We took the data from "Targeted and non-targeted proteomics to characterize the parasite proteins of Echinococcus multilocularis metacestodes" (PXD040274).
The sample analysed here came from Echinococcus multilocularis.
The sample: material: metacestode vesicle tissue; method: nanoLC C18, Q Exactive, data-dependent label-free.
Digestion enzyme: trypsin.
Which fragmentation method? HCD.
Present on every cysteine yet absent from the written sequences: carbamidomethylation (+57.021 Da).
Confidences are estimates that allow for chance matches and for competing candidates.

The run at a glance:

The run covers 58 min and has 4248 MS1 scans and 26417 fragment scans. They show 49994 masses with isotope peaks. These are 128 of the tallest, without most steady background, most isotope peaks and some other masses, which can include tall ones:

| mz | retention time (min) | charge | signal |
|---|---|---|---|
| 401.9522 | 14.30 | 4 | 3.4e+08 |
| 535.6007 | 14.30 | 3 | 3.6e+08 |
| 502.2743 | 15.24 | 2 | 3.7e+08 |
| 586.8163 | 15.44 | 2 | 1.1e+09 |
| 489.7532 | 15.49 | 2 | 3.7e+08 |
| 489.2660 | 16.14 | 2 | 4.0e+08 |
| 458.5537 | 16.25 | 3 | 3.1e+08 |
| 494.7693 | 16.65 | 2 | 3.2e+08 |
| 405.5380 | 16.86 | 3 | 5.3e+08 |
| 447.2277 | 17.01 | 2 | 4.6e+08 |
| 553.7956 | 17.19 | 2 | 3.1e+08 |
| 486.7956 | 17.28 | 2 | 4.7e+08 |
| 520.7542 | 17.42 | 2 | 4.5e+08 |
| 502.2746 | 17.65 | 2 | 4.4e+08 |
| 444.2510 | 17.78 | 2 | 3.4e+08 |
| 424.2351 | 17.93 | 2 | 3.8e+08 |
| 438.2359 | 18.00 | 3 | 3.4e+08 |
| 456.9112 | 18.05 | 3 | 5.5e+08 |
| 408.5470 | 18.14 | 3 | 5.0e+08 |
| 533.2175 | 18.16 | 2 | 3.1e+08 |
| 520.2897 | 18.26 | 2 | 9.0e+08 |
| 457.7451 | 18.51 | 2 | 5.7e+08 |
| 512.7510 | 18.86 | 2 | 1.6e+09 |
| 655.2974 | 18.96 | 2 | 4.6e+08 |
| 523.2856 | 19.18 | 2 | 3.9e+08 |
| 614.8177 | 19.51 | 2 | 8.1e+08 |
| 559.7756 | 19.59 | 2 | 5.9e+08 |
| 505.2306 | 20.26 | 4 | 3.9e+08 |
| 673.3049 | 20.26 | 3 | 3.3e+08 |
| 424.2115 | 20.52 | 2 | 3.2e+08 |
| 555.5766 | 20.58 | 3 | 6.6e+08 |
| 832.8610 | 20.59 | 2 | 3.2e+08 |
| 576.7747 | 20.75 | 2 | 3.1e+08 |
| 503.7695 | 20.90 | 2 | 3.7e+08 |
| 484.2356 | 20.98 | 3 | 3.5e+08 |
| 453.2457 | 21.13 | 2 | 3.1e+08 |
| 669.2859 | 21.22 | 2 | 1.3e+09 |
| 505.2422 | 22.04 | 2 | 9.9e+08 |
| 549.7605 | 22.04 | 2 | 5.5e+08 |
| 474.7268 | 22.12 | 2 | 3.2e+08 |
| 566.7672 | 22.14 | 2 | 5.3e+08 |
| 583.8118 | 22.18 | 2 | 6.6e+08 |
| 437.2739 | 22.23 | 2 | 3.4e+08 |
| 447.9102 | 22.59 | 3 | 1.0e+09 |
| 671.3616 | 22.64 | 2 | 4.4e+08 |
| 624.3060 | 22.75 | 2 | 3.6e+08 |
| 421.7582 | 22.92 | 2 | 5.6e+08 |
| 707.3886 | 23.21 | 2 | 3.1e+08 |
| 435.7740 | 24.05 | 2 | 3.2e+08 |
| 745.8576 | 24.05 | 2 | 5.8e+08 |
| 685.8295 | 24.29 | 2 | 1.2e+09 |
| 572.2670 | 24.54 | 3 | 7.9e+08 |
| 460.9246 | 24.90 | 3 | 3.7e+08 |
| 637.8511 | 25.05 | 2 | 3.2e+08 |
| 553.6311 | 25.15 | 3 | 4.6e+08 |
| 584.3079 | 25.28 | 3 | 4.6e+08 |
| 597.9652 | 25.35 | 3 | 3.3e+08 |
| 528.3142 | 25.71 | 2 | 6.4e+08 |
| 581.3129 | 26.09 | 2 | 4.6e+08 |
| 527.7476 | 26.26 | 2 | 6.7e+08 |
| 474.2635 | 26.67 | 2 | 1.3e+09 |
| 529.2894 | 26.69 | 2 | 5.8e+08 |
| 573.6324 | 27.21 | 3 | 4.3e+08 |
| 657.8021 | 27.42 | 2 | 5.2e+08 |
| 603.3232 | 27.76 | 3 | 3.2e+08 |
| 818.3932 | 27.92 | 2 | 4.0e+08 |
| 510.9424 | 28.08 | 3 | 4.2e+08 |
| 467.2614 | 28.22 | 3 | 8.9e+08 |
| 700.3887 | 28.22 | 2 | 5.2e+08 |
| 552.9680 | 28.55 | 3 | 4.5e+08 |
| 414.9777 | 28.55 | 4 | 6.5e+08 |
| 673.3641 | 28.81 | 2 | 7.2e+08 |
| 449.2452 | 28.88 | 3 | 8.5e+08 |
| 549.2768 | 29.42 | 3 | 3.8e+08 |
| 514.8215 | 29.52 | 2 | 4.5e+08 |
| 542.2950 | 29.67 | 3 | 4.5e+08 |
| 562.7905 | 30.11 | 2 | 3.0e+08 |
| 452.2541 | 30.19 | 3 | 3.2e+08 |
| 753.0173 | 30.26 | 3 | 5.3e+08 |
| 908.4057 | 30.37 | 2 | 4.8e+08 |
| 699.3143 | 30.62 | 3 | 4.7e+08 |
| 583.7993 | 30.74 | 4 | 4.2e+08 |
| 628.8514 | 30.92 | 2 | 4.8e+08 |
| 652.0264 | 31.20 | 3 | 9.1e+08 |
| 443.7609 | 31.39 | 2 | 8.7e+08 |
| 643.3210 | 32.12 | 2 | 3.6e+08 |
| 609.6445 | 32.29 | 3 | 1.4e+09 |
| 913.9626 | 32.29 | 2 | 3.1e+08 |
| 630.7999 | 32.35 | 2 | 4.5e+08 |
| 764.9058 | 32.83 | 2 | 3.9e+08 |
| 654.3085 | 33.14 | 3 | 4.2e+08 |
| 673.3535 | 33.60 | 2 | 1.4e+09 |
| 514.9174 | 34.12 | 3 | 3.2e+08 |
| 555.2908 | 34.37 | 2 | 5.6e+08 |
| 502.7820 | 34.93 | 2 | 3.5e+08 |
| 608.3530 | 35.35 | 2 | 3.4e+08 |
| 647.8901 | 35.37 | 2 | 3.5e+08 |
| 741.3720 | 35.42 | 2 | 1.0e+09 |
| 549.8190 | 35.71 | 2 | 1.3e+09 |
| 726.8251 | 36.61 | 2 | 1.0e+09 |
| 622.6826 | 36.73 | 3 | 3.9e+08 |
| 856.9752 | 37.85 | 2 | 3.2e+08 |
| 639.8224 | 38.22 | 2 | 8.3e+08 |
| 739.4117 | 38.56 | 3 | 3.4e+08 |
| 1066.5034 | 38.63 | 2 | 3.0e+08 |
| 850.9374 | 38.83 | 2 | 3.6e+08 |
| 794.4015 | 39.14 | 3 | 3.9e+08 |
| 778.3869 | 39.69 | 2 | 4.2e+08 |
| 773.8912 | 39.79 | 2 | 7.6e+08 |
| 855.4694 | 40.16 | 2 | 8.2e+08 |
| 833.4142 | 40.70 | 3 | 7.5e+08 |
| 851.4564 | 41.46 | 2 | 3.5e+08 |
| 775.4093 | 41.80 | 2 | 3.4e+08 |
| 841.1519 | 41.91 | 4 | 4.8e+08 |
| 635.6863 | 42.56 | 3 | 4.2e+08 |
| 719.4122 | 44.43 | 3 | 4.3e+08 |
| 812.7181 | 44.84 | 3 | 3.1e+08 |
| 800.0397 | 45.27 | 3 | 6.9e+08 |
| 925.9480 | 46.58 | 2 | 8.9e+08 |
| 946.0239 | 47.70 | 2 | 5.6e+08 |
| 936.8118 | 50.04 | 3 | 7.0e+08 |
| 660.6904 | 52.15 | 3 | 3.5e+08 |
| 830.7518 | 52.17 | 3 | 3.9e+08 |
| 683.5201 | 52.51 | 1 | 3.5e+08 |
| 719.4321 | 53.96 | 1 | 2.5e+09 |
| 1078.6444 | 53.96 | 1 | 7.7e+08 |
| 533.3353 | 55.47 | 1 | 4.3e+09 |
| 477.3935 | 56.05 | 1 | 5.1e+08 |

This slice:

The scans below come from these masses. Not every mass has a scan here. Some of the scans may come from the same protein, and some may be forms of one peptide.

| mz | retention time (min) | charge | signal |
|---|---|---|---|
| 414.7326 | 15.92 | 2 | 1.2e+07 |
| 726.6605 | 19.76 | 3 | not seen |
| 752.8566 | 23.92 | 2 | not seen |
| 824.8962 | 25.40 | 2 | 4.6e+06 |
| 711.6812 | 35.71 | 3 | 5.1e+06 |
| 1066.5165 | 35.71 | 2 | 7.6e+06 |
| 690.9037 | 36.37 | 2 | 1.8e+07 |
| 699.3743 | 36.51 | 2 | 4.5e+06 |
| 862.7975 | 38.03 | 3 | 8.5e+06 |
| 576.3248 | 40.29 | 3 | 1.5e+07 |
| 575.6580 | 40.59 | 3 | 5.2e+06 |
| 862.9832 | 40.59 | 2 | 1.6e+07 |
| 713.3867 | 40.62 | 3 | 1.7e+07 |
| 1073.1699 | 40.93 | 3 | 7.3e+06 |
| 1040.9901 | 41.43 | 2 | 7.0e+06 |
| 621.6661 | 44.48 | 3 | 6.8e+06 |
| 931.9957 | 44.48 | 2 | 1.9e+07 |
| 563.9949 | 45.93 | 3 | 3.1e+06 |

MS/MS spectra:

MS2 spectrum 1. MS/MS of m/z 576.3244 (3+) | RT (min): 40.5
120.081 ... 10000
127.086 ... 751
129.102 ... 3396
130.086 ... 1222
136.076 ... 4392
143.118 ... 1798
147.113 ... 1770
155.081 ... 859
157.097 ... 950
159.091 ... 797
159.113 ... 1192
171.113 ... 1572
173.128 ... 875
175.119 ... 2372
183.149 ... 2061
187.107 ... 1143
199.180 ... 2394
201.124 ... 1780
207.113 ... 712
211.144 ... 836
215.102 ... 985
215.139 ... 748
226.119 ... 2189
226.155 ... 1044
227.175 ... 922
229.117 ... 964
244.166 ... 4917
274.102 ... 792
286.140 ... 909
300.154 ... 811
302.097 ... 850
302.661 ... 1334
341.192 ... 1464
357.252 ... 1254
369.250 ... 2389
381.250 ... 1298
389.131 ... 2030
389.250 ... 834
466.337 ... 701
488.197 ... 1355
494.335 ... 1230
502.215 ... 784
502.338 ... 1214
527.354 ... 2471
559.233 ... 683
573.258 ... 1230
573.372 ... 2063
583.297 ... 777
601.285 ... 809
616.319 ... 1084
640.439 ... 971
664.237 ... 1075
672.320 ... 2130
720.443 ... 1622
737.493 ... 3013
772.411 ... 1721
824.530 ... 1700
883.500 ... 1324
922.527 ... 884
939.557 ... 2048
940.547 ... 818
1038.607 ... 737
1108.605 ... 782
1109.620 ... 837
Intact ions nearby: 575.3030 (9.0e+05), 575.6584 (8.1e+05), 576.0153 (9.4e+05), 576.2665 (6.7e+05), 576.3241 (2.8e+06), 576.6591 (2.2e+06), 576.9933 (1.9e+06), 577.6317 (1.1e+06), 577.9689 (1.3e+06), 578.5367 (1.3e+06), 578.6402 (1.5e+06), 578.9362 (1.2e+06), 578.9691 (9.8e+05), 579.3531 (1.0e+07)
Proposed sequence: ILTSTTPQYFALITR picked at isotope +2
ID confidence: good
Protein: Ankyrin (A0A068Y9K1)
Annotation: 120.081 = imm. F, 136.076 = imm. Y, 175.119 = y1, 199.180 = a2, 227.175 = b2, 300.154 = internal-TTP, 389.250 = y3, 502.338 = y4, 573.372 = y5, 720.443 = y6, 883.500 = y7, 1108.605 = y9

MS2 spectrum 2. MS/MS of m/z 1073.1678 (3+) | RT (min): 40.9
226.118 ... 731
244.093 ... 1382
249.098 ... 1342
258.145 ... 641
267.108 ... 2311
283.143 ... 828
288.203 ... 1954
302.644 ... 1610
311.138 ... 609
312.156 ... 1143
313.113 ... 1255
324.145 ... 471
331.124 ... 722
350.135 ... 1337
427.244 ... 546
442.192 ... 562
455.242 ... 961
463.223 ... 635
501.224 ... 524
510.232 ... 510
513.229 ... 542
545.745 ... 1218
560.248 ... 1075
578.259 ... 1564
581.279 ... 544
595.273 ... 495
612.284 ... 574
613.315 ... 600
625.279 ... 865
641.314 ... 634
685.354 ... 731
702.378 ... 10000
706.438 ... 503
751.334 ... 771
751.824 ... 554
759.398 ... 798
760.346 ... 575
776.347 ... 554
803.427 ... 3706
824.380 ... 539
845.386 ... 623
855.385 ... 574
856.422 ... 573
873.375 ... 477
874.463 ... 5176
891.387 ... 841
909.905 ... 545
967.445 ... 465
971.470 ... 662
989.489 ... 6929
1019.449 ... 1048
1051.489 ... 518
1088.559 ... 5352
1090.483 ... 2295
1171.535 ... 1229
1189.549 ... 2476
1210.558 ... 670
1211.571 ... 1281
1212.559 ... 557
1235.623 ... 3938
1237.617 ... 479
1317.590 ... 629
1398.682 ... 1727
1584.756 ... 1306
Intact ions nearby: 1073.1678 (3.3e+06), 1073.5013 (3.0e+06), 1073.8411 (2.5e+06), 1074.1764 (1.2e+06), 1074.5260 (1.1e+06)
Proposed sequence: EHPVDPTDQAVQDSLGEYFVDATPSTELR picked at isotope +1
ID confidence: firm
Protein: Ankyrin (A0A068Y9K1)
Annotation: 244.093 = internal-DQ, 249.098 = b2-H2O, 258.145 = internal-SLG, 267.108 = b2, 283.143 = internal-YF-CO, 288.203 = y2, 311.138 = internal-YF, 312.156 = internal-PVD, 313.113 = internal-QDS-H2O, 331.124 = internal-QDS, 350.135 = internal-GEY, 442.192 = internal-PTDQ, 463.223 = b4, 501.224 = b9-H2O++, 510.232 = b9++, 513.229 = internal-PTDQA, 545.745 = b10++, 560.248 = b5-H2O, 578.259 = b5, 595.273 = b11++, 625.279 = internal-PVDPTD, 685.354 = y6-NH3, 702.378 = y6, 751.334 = b14-H2O++, 751.824 = b14-NH3++, 760.346 = b14++, 776.347 = b7, 803.427 = y7, 845.386 = b16++, 873.375 = b8-H2O, 874.463 = y8, 891.387 = b8, 909.905 = b17++, 971.470 = y9-H2O, 989.489 = y9, 1019.449 = b9, 1088.559 = y10, 1090.483 = b10, 1171.535 = b11-H2O, 1189.549 = b11, 1212.559 = y22-NH3++, 1235.623 = y11, 1317.590 = b12, 1398.682 = y12, 1584.756 = y14

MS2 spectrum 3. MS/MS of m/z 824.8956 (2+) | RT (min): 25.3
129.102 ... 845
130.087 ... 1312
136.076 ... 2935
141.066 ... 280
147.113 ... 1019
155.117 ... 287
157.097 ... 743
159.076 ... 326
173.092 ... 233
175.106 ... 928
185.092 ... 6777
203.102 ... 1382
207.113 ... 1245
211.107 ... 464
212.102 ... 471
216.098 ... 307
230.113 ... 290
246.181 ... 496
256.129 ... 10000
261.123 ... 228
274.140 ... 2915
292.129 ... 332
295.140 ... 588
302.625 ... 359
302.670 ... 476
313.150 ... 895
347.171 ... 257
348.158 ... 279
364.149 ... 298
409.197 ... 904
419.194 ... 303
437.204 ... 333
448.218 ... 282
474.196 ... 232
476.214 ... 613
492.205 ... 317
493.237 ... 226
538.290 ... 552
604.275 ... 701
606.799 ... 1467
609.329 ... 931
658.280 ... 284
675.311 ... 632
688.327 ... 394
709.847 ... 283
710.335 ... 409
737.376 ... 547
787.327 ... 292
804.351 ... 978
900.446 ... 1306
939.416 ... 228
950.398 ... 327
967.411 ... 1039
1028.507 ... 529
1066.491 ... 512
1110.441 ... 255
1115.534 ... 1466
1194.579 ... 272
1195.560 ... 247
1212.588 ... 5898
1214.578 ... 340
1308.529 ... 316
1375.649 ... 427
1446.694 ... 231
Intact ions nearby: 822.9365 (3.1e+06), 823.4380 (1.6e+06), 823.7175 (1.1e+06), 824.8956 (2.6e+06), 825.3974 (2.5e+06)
Proposed sequence: TTAYPSQYQAEYVK
ID confidence: firm
Protein: Ankyrin (A0A068Y9K1)
Annotation: 129.102 = y1-H2O, 130.087 = y1-NH3, 136.076 = imm. Y, 147.113 = y1, 173.092 = internal-TA, 175.106 = a2, 185.092 = b2-H2O, 203.102 = b2, 216.098 = internal-SQ, 246.181 = y2, 256.129 = b3-H2O, 261.123 = internal-YP, 274.140 = b3, 292.129 = internal-QY, 295.140 = internal-PSQ-H2O, 313.150 = internal-PSQ, 348.158 = internal-YPS, 364.149 = internal-AEY, 419.194 = b4-H2O, 437.204 = b4, 476.214 = internal-YPSQ, 492.205 = internal-YQAE, 538.290 = y4, 604.275 = internal-PSQYQ, 606.799 = y10++, 609.329 = y5, 675.311 = internal-PSQYQA, 688.327 = y11++, 737.376 = y6, 900.446 = y7, 1028.507 = y8, 1115.534 = y9, 1194.579 = y10-H2O, 1195.560 = y10-NH3, 1212.588 = y10, 1375.649 = y11, 1446.694 = y12

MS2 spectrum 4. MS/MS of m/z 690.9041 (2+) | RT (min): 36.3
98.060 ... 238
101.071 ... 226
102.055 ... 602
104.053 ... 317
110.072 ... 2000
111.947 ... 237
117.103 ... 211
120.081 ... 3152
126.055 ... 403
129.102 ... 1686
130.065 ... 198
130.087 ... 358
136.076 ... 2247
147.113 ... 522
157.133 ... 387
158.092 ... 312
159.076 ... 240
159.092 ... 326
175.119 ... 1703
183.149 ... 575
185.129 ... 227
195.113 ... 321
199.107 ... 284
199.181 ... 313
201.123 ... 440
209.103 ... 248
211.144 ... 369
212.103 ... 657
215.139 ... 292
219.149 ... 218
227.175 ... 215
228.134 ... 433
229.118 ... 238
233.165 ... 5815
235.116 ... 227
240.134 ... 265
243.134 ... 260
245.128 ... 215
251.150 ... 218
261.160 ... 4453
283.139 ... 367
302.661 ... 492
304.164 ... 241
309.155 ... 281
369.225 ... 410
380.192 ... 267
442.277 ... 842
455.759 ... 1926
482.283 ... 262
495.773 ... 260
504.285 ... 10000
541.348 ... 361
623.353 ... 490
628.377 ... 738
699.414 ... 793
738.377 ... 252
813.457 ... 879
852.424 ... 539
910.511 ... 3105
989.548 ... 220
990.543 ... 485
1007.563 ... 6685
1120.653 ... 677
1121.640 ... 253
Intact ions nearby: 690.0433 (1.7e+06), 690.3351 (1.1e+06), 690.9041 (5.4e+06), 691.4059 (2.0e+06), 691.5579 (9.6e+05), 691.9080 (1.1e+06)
Proposed sequence: FIIPPNASVGPLR
ID confidence: firm
Protein: Ankyrin (A0A068Y9K1)
Annotation: 120.081 = imm. F, 158.092 = y1-NH3, 159.076 = internal-AS, 175.119 = y1, 183.149 = internal-IP-CO, 195.113 = internal-PP, 199.181 = internal-II-CO, 211.144 = internal-IP, 212.103 = internal-PN, 227.175 = internal-II, 233.165 = a2, 261.160 = b2, 283.139 = internal-PNA, 309.155 = internal-PPN, 380.192 = internal-PPNA, 442.277 = y4, 455.759 = y9++, 495.773 = y10-NH3++, 504.285 = y10++, 541.348 = y5, 628.377 = y6, 699.414 = y7, 813.457 = y8, 910.511 = y9, 989.548 = y10-H2O, 990.543 = y10-NH3, 1007.563 = y10, 1120.653 = y11

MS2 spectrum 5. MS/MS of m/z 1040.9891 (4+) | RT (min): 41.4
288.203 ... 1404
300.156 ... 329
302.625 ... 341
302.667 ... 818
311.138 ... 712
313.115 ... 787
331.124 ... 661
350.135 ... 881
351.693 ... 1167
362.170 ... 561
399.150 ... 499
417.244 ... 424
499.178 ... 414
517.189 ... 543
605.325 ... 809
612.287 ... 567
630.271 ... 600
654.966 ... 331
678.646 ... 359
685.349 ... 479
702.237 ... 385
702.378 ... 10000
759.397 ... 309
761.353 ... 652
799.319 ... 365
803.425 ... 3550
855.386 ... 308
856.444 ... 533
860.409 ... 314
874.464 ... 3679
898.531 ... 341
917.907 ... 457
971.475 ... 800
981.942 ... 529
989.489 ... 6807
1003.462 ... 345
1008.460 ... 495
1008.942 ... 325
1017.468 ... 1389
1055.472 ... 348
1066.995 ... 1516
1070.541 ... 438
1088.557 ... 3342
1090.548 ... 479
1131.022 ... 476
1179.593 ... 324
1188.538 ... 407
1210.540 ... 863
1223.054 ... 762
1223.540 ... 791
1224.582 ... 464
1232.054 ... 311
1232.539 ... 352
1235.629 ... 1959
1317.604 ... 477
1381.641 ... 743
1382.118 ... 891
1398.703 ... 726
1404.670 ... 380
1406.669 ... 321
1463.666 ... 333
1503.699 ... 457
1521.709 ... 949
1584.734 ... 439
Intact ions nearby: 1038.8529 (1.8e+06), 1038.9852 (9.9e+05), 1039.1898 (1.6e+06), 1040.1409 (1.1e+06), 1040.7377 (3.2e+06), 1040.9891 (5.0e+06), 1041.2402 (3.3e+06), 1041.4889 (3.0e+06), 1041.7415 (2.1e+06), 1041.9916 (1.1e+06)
Proposed sequence: SENGEIWKEHPVDPTDQAVQDSLGEYFVDATPSTELR picked at isotope +1
ID confidence: firm
Protein: Ankyrin (A0A068Y9K1)
Annotation: 288.203 = y2, 300.156 = internal-GEI, 311.138 = internal-YF, 313.115 = b3-H2O, 331.124 = b3, 350.135 = internal-GEY, 351.693 = y6++, 362.170 = internal-FVD, 417.244 = y3, 499.178 = b5-H2O, 517.189 = b5, 605.325 = y5, 612.287 = b16+++, 630.271 = b6, 654.966 = b17+++, 678.646 = b18+++, 685.349 = y6-NH3, 702.378 = y6, 761.353 = b13++, 799.319 = b7-NH3, 803.425 = y7, 856.444 = y8-H2O, 860.409 = b15++, 874.464 = y8, 917.907 = b16++, 971.475 = y9-H2O, 981.942 = b17++, 989.489 = y9, 1008.460 = b18-H2O++, 1008.942 = b18-NH3++, 1017.468 = b18++, 1055.472 = b9-H2O, 1066.995 = b19++, 1070.541 = y10-H2O, 1088.557 = y10, 1131.022 = b20++, 1188.538 = b21++, 1210.540 = b10, 1223.054 = b22-H2O++, 1223.540 = b22-NH3++, 1232.054 = b22++, 1235.629 = y11, 1381.641 = b25++, 1398.703 = y12, 1406.669 = b12, 1503.699 = b13-H2O, 1521.709 = b13, 1584.734 = y14

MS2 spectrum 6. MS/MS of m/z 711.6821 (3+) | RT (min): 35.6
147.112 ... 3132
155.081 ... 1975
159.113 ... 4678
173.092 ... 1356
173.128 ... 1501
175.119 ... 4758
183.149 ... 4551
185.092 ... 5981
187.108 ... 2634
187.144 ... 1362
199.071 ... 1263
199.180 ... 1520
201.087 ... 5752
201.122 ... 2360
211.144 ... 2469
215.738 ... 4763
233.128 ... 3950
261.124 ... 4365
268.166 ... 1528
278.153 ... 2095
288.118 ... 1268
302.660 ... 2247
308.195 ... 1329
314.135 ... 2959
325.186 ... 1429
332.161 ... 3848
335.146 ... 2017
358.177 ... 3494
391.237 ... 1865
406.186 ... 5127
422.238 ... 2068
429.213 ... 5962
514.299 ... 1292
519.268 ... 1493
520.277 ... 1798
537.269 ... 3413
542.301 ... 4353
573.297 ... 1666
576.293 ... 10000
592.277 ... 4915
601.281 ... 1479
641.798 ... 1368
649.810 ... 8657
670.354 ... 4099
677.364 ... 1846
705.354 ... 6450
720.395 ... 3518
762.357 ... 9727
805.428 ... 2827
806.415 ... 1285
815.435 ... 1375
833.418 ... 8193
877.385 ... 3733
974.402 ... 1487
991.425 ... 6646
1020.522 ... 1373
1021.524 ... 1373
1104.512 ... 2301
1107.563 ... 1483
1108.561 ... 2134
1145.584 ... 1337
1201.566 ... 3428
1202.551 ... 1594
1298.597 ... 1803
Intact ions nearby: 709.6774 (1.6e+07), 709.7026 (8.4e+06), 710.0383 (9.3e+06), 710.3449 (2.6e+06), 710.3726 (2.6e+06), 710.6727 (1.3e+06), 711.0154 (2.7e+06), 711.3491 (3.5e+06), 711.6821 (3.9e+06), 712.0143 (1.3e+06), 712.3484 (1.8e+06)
Proposed sequence: YPPYAIQPPLNDGEGLACR picked at isotope +2
ID confidence: firm
Protein: Ankyrin (A0A068Y9K1)
Annotation: 175.119 = y1, 183.149 = internal-PL-CO, 211.144 = internal-PL, 233.128 = a2, 261.124 = b2, 308.195 = internal-PPL, 325.186 = internal-PLN, 332.161 = internal-PYA, 335.146 = y2, 358.177 = b3, 406.186 = y3, 422.238 = internal-PPLN, 429.213 = internal-PPYA, 519.268 = y4, 537.269 = internal-PPLND, 542.301 = internal-PPYAI, 576.293 = y5, 592.277 = b5, 601.281 = y11++, 649.810 = y12++, 670.354 = internal-PPYAIQ, 677.364 = a6, 705.354 = b6, 762.357 = y7, 805.428 = a7, 833.418 = b7, 877.385 = y8, 974.402 = y9-NH3, 991.425 = y9, 1104.512 = y10, 1201.566 = y11, 1298.597 = y12

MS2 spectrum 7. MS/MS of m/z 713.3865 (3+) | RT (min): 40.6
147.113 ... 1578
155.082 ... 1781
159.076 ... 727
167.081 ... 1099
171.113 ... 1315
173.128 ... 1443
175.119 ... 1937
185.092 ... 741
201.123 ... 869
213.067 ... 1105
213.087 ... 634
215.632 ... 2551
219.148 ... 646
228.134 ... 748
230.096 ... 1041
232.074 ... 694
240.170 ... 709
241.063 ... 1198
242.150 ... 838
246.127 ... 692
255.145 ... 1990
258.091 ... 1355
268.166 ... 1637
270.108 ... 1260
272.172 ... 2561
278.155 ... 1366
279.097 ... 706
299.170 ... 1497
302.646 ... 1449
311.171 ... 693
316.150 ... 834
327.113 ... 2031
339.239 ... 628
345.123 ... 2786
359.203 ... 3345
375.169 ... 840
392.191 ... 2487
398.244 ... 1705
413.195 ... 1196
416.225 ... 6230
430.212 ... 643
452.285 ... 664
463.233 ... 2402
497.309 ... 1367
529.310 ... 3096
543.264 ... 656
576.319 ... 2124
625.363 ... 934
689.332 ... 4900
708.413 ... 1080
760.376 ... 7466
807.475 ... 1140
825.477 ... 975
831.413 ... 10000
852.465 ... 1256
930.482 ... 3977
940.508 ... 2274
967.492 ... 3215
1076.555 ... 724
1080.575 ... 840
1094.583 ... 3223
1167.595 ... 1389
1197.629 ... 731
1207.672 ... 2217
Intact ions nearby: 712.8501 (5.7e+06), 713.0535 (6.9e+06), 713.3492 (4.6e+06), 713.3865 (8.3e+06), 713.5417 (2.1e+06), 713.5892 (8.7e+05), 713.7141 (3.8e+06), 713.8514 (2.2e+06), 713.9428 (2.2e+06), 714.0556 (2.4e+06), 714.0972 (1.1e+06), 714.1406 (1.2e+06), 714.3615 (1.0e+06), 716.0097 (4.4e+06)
Proposed sequence: VGLQVQTVDPGLVAACLGSPR picked at isotope +1
ID confidence: firm
Protein: Ankyrin (A0A068Y9K1)
Annotation: 155.082 = internal-PG, 167.081 = internal-SP-H2O, 171.113 = internal-GL, 173.128 = internal-TV-CO, 175.119 = y1, 185.092 = internal-SP, 201.123 = internal-TV, 213.087 = internal-DP, 228.134 = internal-QV, 232.074 = internal-AC, 242.150 = internal-LQ, 255.145 = y2-NH3, 268.166 = internal-PGL, 270.108 = internal-DPG, 272.172 = y2, 299.170 = internal-GLQ, 316.150 = internal-TVD, 359.203 = y3, 398.244 = b4, 416.225 = y4, 497.309 = b5, 529.310 = y5, 625.363 = b6, 689.332 = y6, 708.413 = b7-H2O, 760.376 = y7, 807.475 = b8-H2O, 825.477 = b8, 831.413 = y8, 930.482 = y9, 940.508 = b9, 1076.555 = b11-H2O, 1094.583 = b11, 1197.629 = y12, 1207.672 = b12

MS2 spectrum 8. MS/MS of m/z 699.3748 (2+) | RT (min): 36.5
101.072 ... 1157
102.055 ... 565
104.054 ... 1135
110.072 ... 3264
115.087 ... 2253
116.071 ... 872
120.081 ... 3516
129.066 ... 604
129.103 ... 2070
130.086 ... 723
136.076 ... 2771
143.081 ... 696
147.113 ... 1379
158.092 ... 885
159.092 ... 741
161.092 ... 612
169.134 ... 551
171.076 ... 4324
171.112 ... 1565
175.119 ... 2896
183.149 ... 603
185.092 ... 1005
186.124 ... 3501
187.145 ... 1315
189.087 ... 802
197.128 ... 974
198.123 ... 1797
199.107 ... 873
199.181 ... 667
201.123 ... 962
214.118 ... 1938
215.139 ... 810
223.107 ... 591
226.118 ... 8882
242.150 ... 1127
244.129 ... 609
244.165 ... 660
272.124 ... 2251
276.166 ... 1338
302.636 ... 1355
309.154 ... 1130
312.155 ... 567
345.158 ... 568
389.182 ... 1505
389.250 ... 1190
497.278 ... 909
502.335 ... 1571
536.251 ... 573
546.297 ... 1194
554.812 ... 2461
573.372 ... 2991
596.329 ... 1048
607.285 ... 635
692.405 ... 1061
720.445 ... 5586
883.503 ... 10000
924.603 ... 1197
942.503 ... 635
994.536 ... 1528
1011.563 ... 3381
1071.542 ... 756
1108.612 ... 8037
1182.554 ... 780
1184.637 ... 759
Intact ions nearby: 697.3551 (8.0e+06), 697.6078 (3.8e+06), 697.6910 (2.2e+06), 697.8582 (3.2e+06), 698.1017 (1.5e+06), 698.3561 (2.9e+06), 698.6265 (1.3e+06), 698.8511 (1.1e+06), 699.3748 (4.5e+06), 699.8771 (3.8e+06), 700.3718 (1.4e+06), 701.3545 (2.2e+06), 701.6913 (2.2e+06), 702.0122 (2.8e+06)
Proposed sequence: STTPQYFALITR
ID confidence: firm
Protein: Ankyrin (A0A068Y9K1)
Annotation: 101.072 = imm. Q, 120.081 = imm. F, 136.076 = imm. Y, 158.092 = y1-NH3, 161.092 = a2, 171.076 = b2-H2O, 171.112 = internal-TP-CO, 175.119 = y1, 187.145 = internal-IT-CO, 189.087 = b2, 197.128 = internal-IT-H2O, 198.123 = internal-PQ-CO, 199.107 = internal-TP, 215.139 = internal-IT, 226.118 = internal-PQ, 272.124 = b3-H2O, 276.166 = y2, 389.182 = internal-PQY, 389.250 = y3, 497.278 = y8-H2O++, 502.335 = y4, 536.251 = internal-PQYF, 546.297 = y9-NH3++, 554.812 = y9++, 573.372 = y5, 596.329 = y10-H2O++, 607.285 = internal-PQYFA, 720.445 = y6, 883.503 = y7, 994.536 = y8-NH3, 1011.563 = y8, 1108.612 = y9

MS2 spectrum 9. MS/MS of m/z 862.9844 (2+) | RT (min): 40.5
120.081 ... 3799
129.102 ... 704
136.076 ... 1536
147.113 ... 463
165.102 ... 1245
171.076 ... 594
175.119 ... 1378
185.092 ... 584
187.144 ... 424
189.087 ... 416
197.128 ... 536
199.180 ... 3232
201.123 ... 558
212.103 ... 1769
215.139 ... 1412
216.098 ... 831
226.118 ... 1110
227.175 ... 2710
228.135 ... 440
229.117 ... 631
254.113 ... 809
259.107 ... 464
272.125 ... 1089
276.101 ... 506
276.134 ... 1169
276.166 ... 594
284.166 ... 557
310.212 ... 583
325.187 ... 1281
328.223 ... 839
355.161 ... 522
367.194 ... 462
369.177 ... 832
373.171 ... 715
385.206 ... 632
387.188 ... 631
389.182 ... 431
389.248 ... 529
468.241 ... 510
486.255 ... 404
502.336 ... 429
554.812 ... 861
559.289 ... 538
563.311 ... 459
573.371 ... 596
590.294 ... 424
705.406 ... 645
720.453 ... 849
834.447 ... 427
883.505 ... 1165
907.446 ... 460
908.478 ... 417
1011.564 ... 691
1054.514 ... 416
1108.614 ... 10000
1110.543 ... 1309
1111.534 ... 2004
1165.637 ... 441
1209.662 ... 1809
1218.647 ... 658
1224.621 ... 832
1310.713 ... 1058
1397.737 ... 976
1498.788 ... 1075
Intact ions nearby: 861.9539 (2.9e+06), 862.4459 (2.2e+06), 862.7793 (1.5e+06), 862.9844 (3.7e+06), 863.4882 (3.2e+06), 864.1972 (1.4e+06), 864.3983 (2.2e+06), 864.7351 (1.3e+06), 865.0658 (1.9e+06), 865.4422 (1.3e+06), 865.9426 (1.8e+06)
Relative to scan 8, this peptide measures about 327.22 Da heavier. Shared peaks include that scan's y2, y3, y4, y5, y7, y8, y9 and y9++.
Proposed sequence: ILTSTTPQYFALITR
ID confidence: firm
Protein: Ankyrin (A0A068Y9K1)
Annotation: 120.081 = imm. F, 136.076 = imm. Y, 171.076 = internal-TS-H2O, 175.119 = y1, 187.144 = internal-LT-CO, 189.087 = internal-TS, 197.128 = internal-LT-H2O, 199.180 = a2, 215.139 = internal-LT, 226.118 = internal-PQ, 227.175 = b2, 276.166 = y2, 310.212 = b3-H2O, 328.223 = b3, 387.188 = internal-STTP, 389.182 = internal-PQY, 389.248 = y3, 502.336 = y4, 554.812 = y9++, 573.371 = y5, 883.505 = y7, 1011.564 = y8, 1108.614 = y9, 1209.662 = y10, 1310.713 = y11, 1397.737 = y12, 1498.788 = y13

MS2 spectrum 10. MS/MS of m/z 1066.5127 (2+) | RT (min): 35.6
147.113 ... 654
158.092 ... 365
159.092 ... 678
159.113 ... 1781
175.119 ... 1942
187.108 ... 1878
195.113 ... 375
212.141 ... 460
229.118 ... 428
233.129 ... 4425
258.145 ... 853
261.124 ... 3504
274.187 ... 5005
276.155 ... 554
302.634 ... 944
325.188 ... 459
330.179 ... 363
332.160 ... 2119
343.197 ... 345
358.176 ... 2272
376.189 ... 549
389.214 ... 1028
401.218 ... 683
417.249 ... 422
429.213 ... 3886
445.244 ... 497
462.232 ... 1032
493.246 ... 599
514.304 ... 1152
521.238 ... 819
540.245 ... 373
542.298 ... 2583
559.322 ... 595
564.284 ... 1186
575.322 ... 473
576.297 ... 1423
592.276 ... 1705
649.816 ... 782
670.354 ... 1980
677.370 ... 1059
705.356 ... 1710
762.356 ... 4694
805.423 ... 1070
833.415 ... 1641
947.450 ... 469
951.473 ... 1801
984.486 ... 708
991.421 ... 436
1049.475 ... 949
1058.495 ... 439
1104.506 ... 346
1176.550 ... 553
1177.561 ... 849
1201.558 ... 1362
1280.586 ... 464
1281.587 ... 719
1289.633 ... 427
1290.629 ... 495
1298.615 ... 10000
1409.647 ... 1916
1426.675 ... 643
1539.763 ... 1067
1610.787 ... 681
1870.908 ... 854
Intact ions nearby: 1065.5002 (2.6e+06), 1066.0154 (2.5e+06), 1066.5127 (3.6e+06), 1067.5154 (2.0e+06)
Proposed sequence: YPPYAIQPPLNDGEGLACR picked at isotope +1
ID confidence: good
Protein: Ankyrin (A0A068Y9K1)
Annotation: 158.092 = y1-NH3, 175.119 = y1, 195.113 = internal-PP, 233.129 = a2, 261.124 = b2, 325.188 = internal-PLN, 330.179 = a3, 332.160 = internal-PYA, 358.176 = b3, 429.213 = internal-PPYA, 445.244 = internal-PYAI, 493.246 = a4, 521.238 = b4, 542.298 = internal-PPYAI, 564.284 = a5, 576.297 = y5, 592.276 = b5, 649.816 = y12++, 670.354 = internal-PPYAIQ, 705.356 = b6, 762.356 = y7, 805.423 = a7, 833.415 = b7, 984.486 = y18++, 991.421 = y9, 1104.506 = y10, 1201.558 = y11, 1280.586 = y12-H2O, 1281.587 = y12-NH3, 1298.615 = y12, 1409.647 = b13-NH3, 1426.675 = b13, 1539.763 = y14, 1610.787 = y15, 1870.908 = y17

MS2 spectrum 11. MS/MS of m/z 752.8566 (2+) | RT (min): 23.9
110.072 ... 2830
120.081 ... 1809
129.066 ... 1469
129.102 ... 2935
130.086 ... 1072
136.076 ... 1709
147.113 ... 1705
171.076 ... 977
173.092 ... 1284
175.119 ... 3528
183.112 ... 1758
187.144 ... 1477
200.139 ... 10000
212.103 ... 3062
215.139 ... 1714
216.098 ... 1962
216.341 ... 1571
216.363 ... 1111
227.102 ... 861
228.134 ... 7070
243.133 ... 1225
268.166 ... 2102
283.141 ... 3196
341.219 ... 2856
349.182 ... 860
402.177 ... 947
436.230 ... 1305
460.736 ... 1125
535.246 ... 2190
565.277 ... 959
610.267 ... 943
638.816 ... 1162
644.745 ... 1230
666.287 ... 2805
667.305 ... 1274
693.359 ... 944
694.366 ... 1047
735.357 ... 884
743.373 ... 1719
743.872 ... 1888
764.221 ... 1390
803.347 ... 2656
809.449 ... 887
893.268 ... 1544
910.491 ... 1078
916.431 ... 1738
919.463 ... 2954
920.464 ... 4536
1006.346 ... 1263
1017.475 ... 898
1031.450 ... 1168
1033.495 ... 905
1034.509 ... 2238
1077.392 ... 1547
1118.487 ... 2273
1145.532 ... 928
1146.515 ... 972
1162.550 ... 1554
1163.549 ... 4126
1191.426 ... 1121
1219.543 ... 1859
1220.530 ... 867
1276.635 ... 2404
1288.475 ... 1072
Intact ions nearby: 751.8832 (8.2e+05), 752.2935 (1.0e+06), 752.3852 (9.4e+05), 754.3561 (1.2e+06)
Proposed sequence: ATLTSDLHMGESSR
ID confidence: firm
Protein: Ankyrin (A0A068Y9K1)
Annotation: 110.072 = imm. H, 173.092 = b2, 175.119 = y1, 268.166 = b3-H2O, 349.182 = y3, 402.177 = y7++, 535.246 = y5, 610.267 = y11++, 666.287 = y6, 803.347 = y7, 916.431 = y8, 1031.450 = y9, 1118.487 = y10, 1219.543 = y11

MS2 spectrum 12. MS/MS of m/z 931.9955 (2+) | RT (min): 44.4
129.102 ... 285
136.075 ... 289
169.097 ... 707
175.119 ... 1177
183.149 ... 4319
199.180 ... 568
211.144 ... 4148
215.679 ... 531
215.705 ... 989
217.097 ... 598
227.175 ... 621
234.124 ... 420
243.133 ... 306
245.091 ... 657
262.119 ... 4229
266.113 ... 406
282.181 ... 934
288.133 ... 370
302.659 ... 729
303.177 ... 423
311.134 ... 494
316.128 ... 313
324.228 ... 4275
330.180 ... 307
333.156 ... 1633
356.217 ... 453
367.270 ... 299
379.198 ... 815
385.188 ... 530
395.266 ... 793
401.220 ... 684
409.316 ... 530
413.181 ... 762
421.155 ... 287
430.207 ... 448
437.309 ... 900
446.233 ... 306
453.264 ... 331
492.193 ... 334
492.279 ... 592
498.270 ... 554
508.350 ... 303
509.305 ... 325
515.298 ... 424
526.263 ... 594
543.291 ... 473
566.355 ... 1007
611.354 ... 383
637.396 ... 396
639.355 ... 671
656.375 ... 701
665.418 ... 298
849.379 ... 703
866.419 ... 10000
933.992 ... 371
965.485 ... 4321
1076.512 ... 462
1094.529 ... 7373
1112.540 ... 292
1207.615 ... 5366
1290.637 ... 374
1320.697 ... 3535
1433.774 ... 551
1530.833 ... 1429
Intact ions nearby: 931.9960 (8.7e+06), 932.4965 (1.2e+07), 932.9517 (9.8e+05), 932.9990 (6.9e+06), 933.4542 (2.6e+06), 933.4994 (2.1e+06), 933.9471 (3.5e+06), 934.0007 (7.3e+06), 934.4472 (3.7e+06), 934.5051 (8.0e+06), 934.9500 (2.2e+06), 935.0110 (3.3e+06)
Proposed sequence: FNAPILIEVPYCASLR
ID confidence: firm
Protein: Ankyrin (A0A068Y9K1)
Annotation: 136.075 = imm. Y, 169.097 = internal-AP, 175.119 = y1, 183.149 = internal-PI-CO, 199.180 = internal-IL-CO, 211.144 = internal-PI, 227.175 = internal-IL, 234.124 = a2, 243.133 = internal-IE, 245.091 = b2-NH3, 262.119 = b2, 282.181 = internal-API, 316.128 = b3-NH3, 324.228 = internal-PIL, 333.156 = b3, 356.217 = internal-LIE, 395.266 = internal-APIL, 413.181 = b4-NH3, 421.155 = internal-PYC, 430.207 = b4, 437.309 = internal-PILI, 492.193 = internal-PYCA, 515.298 = a5, 526.263 = b5-NH3, 543.291 = b5, 566.355 = internal-PILIE, 639.355 = b6-NH3, 656.375 = b6, 665.418 = internal-PILIEV, 866.419 = y7, 965.485 = y8, 1076.512 = y9-H2O, 1094.529 = y9, 1207.615 = y10, 1320.697 = y11, 1433.774 = y12, 1530.833 = y13

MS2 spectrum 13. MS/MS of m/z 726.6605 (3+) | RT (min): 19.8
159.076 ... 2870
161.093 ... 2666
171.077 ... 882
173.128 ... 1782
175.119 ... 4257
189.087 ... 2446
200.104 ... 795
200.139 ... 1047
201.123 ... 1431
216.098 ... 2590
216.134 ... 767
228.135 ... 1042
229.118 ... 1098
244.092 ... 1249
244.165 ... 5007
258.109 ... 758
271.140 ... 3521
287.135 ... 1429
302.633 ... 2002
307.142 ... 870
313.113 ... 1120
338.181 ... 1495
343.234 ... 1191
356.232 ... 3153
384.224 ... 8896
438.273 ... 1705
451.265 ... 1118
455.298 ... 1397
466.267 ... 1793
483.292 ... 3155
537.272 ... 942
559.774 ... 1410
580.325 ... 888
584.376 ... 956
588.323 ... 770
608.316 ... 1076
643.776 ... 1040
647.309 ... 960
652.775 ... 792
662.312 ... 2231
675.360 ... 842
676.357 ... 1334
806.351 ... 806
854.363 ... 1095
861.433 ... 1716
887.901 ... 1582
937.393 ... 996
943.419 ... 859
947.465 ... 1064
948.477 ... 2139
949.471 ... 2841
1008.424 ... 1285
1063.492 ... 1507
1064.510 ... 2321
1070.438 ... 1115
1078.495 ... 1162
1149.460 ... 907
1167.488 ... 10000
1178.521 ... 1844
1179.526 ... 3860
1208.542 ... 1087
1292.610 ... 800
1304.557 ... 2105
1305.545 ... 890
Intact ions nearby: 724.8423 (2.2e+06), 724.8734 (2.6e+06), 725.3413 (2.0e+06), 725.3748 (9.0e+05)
Proposed sequence: TSSQAANTLHPSESAYENDR
ID confidence: good
Protein: Ankyrin (A0A068Y9K1)
Annotation: 161.093 = a2, 171.077 = b2-H2O, 175.119 = y1, 189.087 = b2, 258.109 = b3-H2O, 271.140 = internal-QAA, 287.135 = internal-SQA, 643.776 = y11-H2O++, 652.775 = y11++, 854.363 = y7, 887.901 = b17++, 943.419 = y17-NH3++, 1070.438 = y9, 1167.488 = y10, 1304.557 = y11

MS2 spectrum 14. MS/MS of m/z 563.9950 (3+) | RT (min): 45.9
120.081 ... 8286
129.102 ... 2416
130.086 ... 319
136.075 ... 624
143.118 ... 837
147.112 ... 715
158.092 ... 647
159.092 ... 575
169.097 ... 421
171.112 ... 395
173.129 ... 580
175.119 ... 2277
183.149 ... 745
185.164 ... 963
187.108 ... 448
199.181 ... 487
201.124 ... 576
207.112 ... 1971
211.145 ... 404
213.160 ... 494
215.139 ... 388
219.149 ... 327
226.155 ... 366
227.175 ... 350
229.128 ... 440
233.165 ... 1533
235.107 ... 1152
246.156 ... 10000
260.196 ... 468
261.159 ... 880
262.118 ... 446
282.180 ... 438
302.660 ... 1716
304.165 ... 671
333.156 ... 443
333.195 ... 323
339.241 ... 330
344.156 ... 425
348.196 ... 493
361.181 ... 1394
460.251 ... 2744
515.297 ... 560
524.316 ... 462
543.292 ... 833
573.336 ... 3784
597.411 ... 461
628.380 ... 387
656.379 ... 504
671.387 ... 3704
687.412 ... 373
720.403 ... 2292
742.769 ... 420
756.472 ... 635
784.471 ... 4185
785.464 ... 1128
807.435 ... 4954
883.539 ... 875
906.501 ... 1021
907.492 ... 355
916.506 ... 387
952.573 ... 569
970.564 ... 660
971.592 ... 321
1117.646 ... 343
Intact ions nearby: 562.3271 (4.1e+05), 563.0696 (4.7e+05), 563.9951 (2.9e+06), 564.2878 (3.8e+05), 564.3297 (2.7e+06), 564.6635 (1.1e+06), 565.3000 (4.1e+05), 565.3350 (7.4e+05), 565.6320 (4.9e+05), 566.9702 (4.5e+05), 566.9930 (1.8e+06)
Proposed sequence: KPLAGGFLVSFLVDAR
ID confidence: firm
Protein: Ankyrin (A0A068Y9K1)
Annotation: 120.081 = imm. F, 158.092 = y1-NH3, 169.097 = internal-VS-H2O, 175.119 = y1, 183.149 = internal-PL-CO, 185.164 = internal-LV-CO, 187.108 = internal-VS, 207.112 = internal-SF-CO, 211.145 = internal-PL, 213.160 = internal-LV, 226.155 = b2, 229.128 = y2-NH3, 233.165 = internal-FL-CO, 235.107 = internal-SF, 246.156 = y2, 261.159 = internal-FL, 262.118 = internal-GGF, 282.180 = internal-PLA, 333.156 = internal-AGGF, 339.241 = b3, 344.156 = y3-NH3, 361.181 = y3, 460.251 = y4, 524.316 = b6, 543.292 = internal-PLAGGF, 573.336 = y5, 671.387 = b7, 720.403 = y6, 756.472 = a8, 784.471 = b8, 807.435 = y7, 883.539 = b9, 906.501 = y8, 970.564 = b10, 1117.646 = b11

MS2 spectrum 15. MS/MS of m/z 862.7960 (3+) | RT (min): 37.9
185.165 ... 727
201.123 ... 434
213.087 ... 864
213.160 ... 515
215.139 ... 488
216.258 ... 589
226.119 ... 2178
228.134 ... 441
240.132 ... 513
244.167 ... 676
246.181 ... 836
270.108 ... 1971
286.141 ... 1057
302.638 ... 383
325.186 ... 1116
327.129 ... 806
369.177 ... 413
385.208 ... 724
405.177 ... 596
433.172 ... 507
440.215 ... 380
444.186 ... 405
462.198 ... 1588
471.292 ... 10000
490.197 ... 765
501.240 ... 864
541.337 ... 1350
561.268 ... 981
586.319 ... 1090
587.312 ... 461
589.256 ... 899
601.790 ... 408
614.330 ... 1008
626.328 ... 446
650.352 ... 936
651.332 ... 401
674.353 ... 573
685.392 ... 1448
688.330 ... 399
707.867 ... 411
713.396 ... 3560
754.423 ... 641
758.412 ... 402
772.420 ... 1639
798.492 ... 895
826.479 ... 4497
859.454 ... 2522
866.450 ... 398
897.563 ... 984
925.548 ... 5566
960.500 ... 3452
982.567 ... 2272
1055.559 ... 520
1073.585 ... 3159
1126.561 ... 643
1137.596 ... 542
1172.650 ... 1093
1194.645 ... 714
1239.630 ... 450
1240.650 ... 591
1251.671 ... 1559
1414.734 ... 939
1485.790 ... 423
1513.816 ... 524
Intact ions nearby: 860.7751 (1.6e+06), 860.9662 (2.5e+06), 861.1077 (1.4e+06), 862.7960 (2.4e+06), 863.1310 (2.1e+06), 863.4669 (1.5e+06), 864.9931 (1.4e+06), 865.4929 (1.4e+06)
Proposed sequence: TRQDLVIVGPDGYVLTSSVDPQVK
ID confidence: firm
Protein: Ankyrin (A0A068Y9K1)
Annotation: 185.165 = internal-LV-CO, 213.087 = internal-PD, 213.160 = internal-LV, 215.139 = internal-LT, 226.119 = internal-PQ, 228.134 = internal-QV, 246.181 = y2, 270.108 = internal-GPD, 325.186 = internal-PQV, 327.129 = internal-GPDG, 369.177 = internal-VGPD, 433.172 = internal-PDGY, 440.215 = internal-VDPQ, 471.292 = y4, 501.240 = b4, 586.319 = y5, 614.330 = b5, 685.392 = y6, 707.867 = b13++, 713.396 = b6, 772.420 = y7, 826.479 = b7, 859.454 = y8, 925.548 = b8, 960.500 = y9, 982.567 = b9, 1073.585 = y10, 1172.650 = y11, 1194.645 = b11, 1251.671 = b12, 1414.734 = b13

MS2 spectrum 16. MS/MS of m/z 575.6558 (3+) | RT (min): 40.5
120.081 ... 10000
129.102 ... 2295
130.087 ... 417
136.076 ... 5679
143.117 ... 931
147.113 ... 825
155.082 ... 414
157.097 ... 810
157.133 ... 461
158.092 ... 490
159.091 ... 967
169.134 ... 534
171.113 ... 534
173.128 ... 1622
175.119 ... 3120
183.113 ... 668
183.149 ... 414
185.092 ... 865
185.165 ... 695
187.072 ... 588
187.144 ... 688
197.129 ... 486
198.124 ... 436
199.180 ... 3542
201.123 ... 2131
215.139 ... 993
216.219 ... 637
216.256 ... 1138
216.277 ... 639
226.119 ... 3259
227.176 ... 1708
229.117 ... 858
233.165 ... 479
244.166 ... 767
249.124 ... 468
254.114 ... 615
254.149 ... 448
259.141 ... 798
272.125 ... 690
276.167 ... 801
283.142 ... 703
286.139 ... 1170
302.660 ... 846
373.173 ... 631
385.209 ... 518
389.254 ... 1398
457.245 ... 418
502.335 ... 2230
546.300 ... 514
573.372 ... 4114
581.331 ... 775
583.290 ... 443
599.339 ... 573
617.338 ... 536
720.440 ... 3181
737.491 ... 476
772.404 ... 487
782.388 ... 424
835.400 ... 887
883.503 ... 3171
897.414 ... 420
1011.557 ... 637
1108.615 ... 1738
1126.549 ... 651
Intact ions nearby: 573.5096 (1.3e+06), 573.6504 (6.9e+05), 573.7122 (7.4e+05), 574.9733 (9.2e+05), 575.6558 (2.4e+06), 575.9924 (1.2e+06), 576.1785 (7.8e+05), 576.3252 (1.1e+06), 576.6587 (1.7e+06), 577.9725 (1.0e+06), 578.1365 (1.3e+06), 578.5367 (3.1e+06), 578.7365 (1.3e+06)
Same neutral mass as scan 9, at another charge and at about the same time. Recurring here: that scan's y1, y2, y3, y4, y5, y7, y8 and y9.
Proposed sequence: ILTSTTPQYFALITR
ID confidence: firm
Protein: Ankyrin (A0A068Y9K1)
Annotation: 120.081 = imm. F, 136.076 = imm. Y, 158.092 = y1-NH3, 175.119 = y1, 187.144 = internal-LT-CO, 197.129 = internal-LT-H2O, 198.124 = internal-PQ-CO, 199.180 = a2, 215.139 = internal-LT, 226.119 = internal-PQ, 227.176 = b2, 259.141 = y2-NH3, 276.167 = y2, 389.254 = y3, 502.335 = y4, 546.300 = y9-NH3++, 573.372 = y5, 599.339 = b6-H2O, 720.440 = y6, 883.503 = y7, 1011.557 = y8, 1108.615 = y9

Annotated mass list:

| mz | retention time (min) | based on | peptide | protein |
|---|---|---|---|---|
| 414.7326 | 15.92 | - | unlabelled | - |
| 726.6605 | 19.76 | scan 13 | TSSQAANTLHPSESAYENDR | Ankyrin (A0A068Y9K1) |
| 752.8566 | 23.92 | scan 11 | ATLTSDLHMGESSR | Ankyrin (A0A068Y9K1) |
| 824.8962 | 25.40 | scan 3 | TTAYPSQYQAEYVK | Ankyrin (A0A068Y9K1) |
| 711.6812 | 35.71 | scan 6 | YPPYAIQPPLNDGEGLACR picked at isotope +2 | Ankyrin (A0A068Y9K1) |
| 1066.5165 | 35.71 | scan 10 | YPPYAIQPPLNDGEGLACR picked at isotope +1 | Ankyrin (A0A068Y9K1) |
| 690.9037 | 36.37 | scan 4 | FIIPPNASVGPLR | Ankyrin (A0A068Y9K1) |
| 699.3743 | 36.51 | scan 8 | STTPQYFALITR | Ankyrin (A0A068Y9K1) |
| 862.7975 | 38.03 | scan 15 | TRQDLVIVGPDGYVLTSSVDPQVK | Ankyrin (A0A068Y9K1) |
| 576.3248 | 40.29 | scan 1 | ILTSTTPQYFALITR picked at isotope +2 | Ankyrin (A0A068Y9K1) |
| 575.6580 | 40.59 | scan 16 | ILTSTTPQYFALITR | Ankyrin (A0A068Y9K1) |
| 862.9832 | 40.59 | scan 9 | ILTSTTPQYFALITR | Ankyrin (A0A068Y9K1) |
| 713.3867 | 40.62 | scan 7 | VGLQVQTVDPGLVAACLGSPR picked at isotope +1 | Ankyrin (A0A068Y9K1) |
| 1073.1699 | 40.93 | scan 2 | EHPVDPTDQAVQDSLGEYFVDATPSTELR picked at isotope +1 | Ankyrin (A0A068Y9K1) |
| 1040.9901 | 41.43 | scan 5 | SENGEIWKEHPVDPTDQAVQDSLGEYFVDATPSTELR picked at isotope +1 | Ankyrin (A0A068Y9K1) |
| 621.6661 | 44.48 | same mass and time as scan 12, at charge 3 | FNAPILIEVPYCASLR | Ankyrin (A0A068Y9K1) |
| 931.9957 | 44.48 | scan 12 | FNAPILIEVPYCASLR | Ankyrin (A0A068Y9K1) |
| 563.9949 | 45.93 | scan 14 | KPLAGGFLVSFLVDAR | Ankyrin (A0A068Y9K1) |

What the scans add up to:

- Scans 1, 2, 3, 4, 5, 6, 7, 8, 9, 10, 11, 12, 13, 14, 15 and 16: 13 peptides of Ankyrin (A0A068Y9K1). These scans cover residues 855-888, 930-943, 969-984, 998-1010, 1018-1036, 1047-1062, 1073-1109, 1116-1154 and 1168-1188 of its 1925 residues.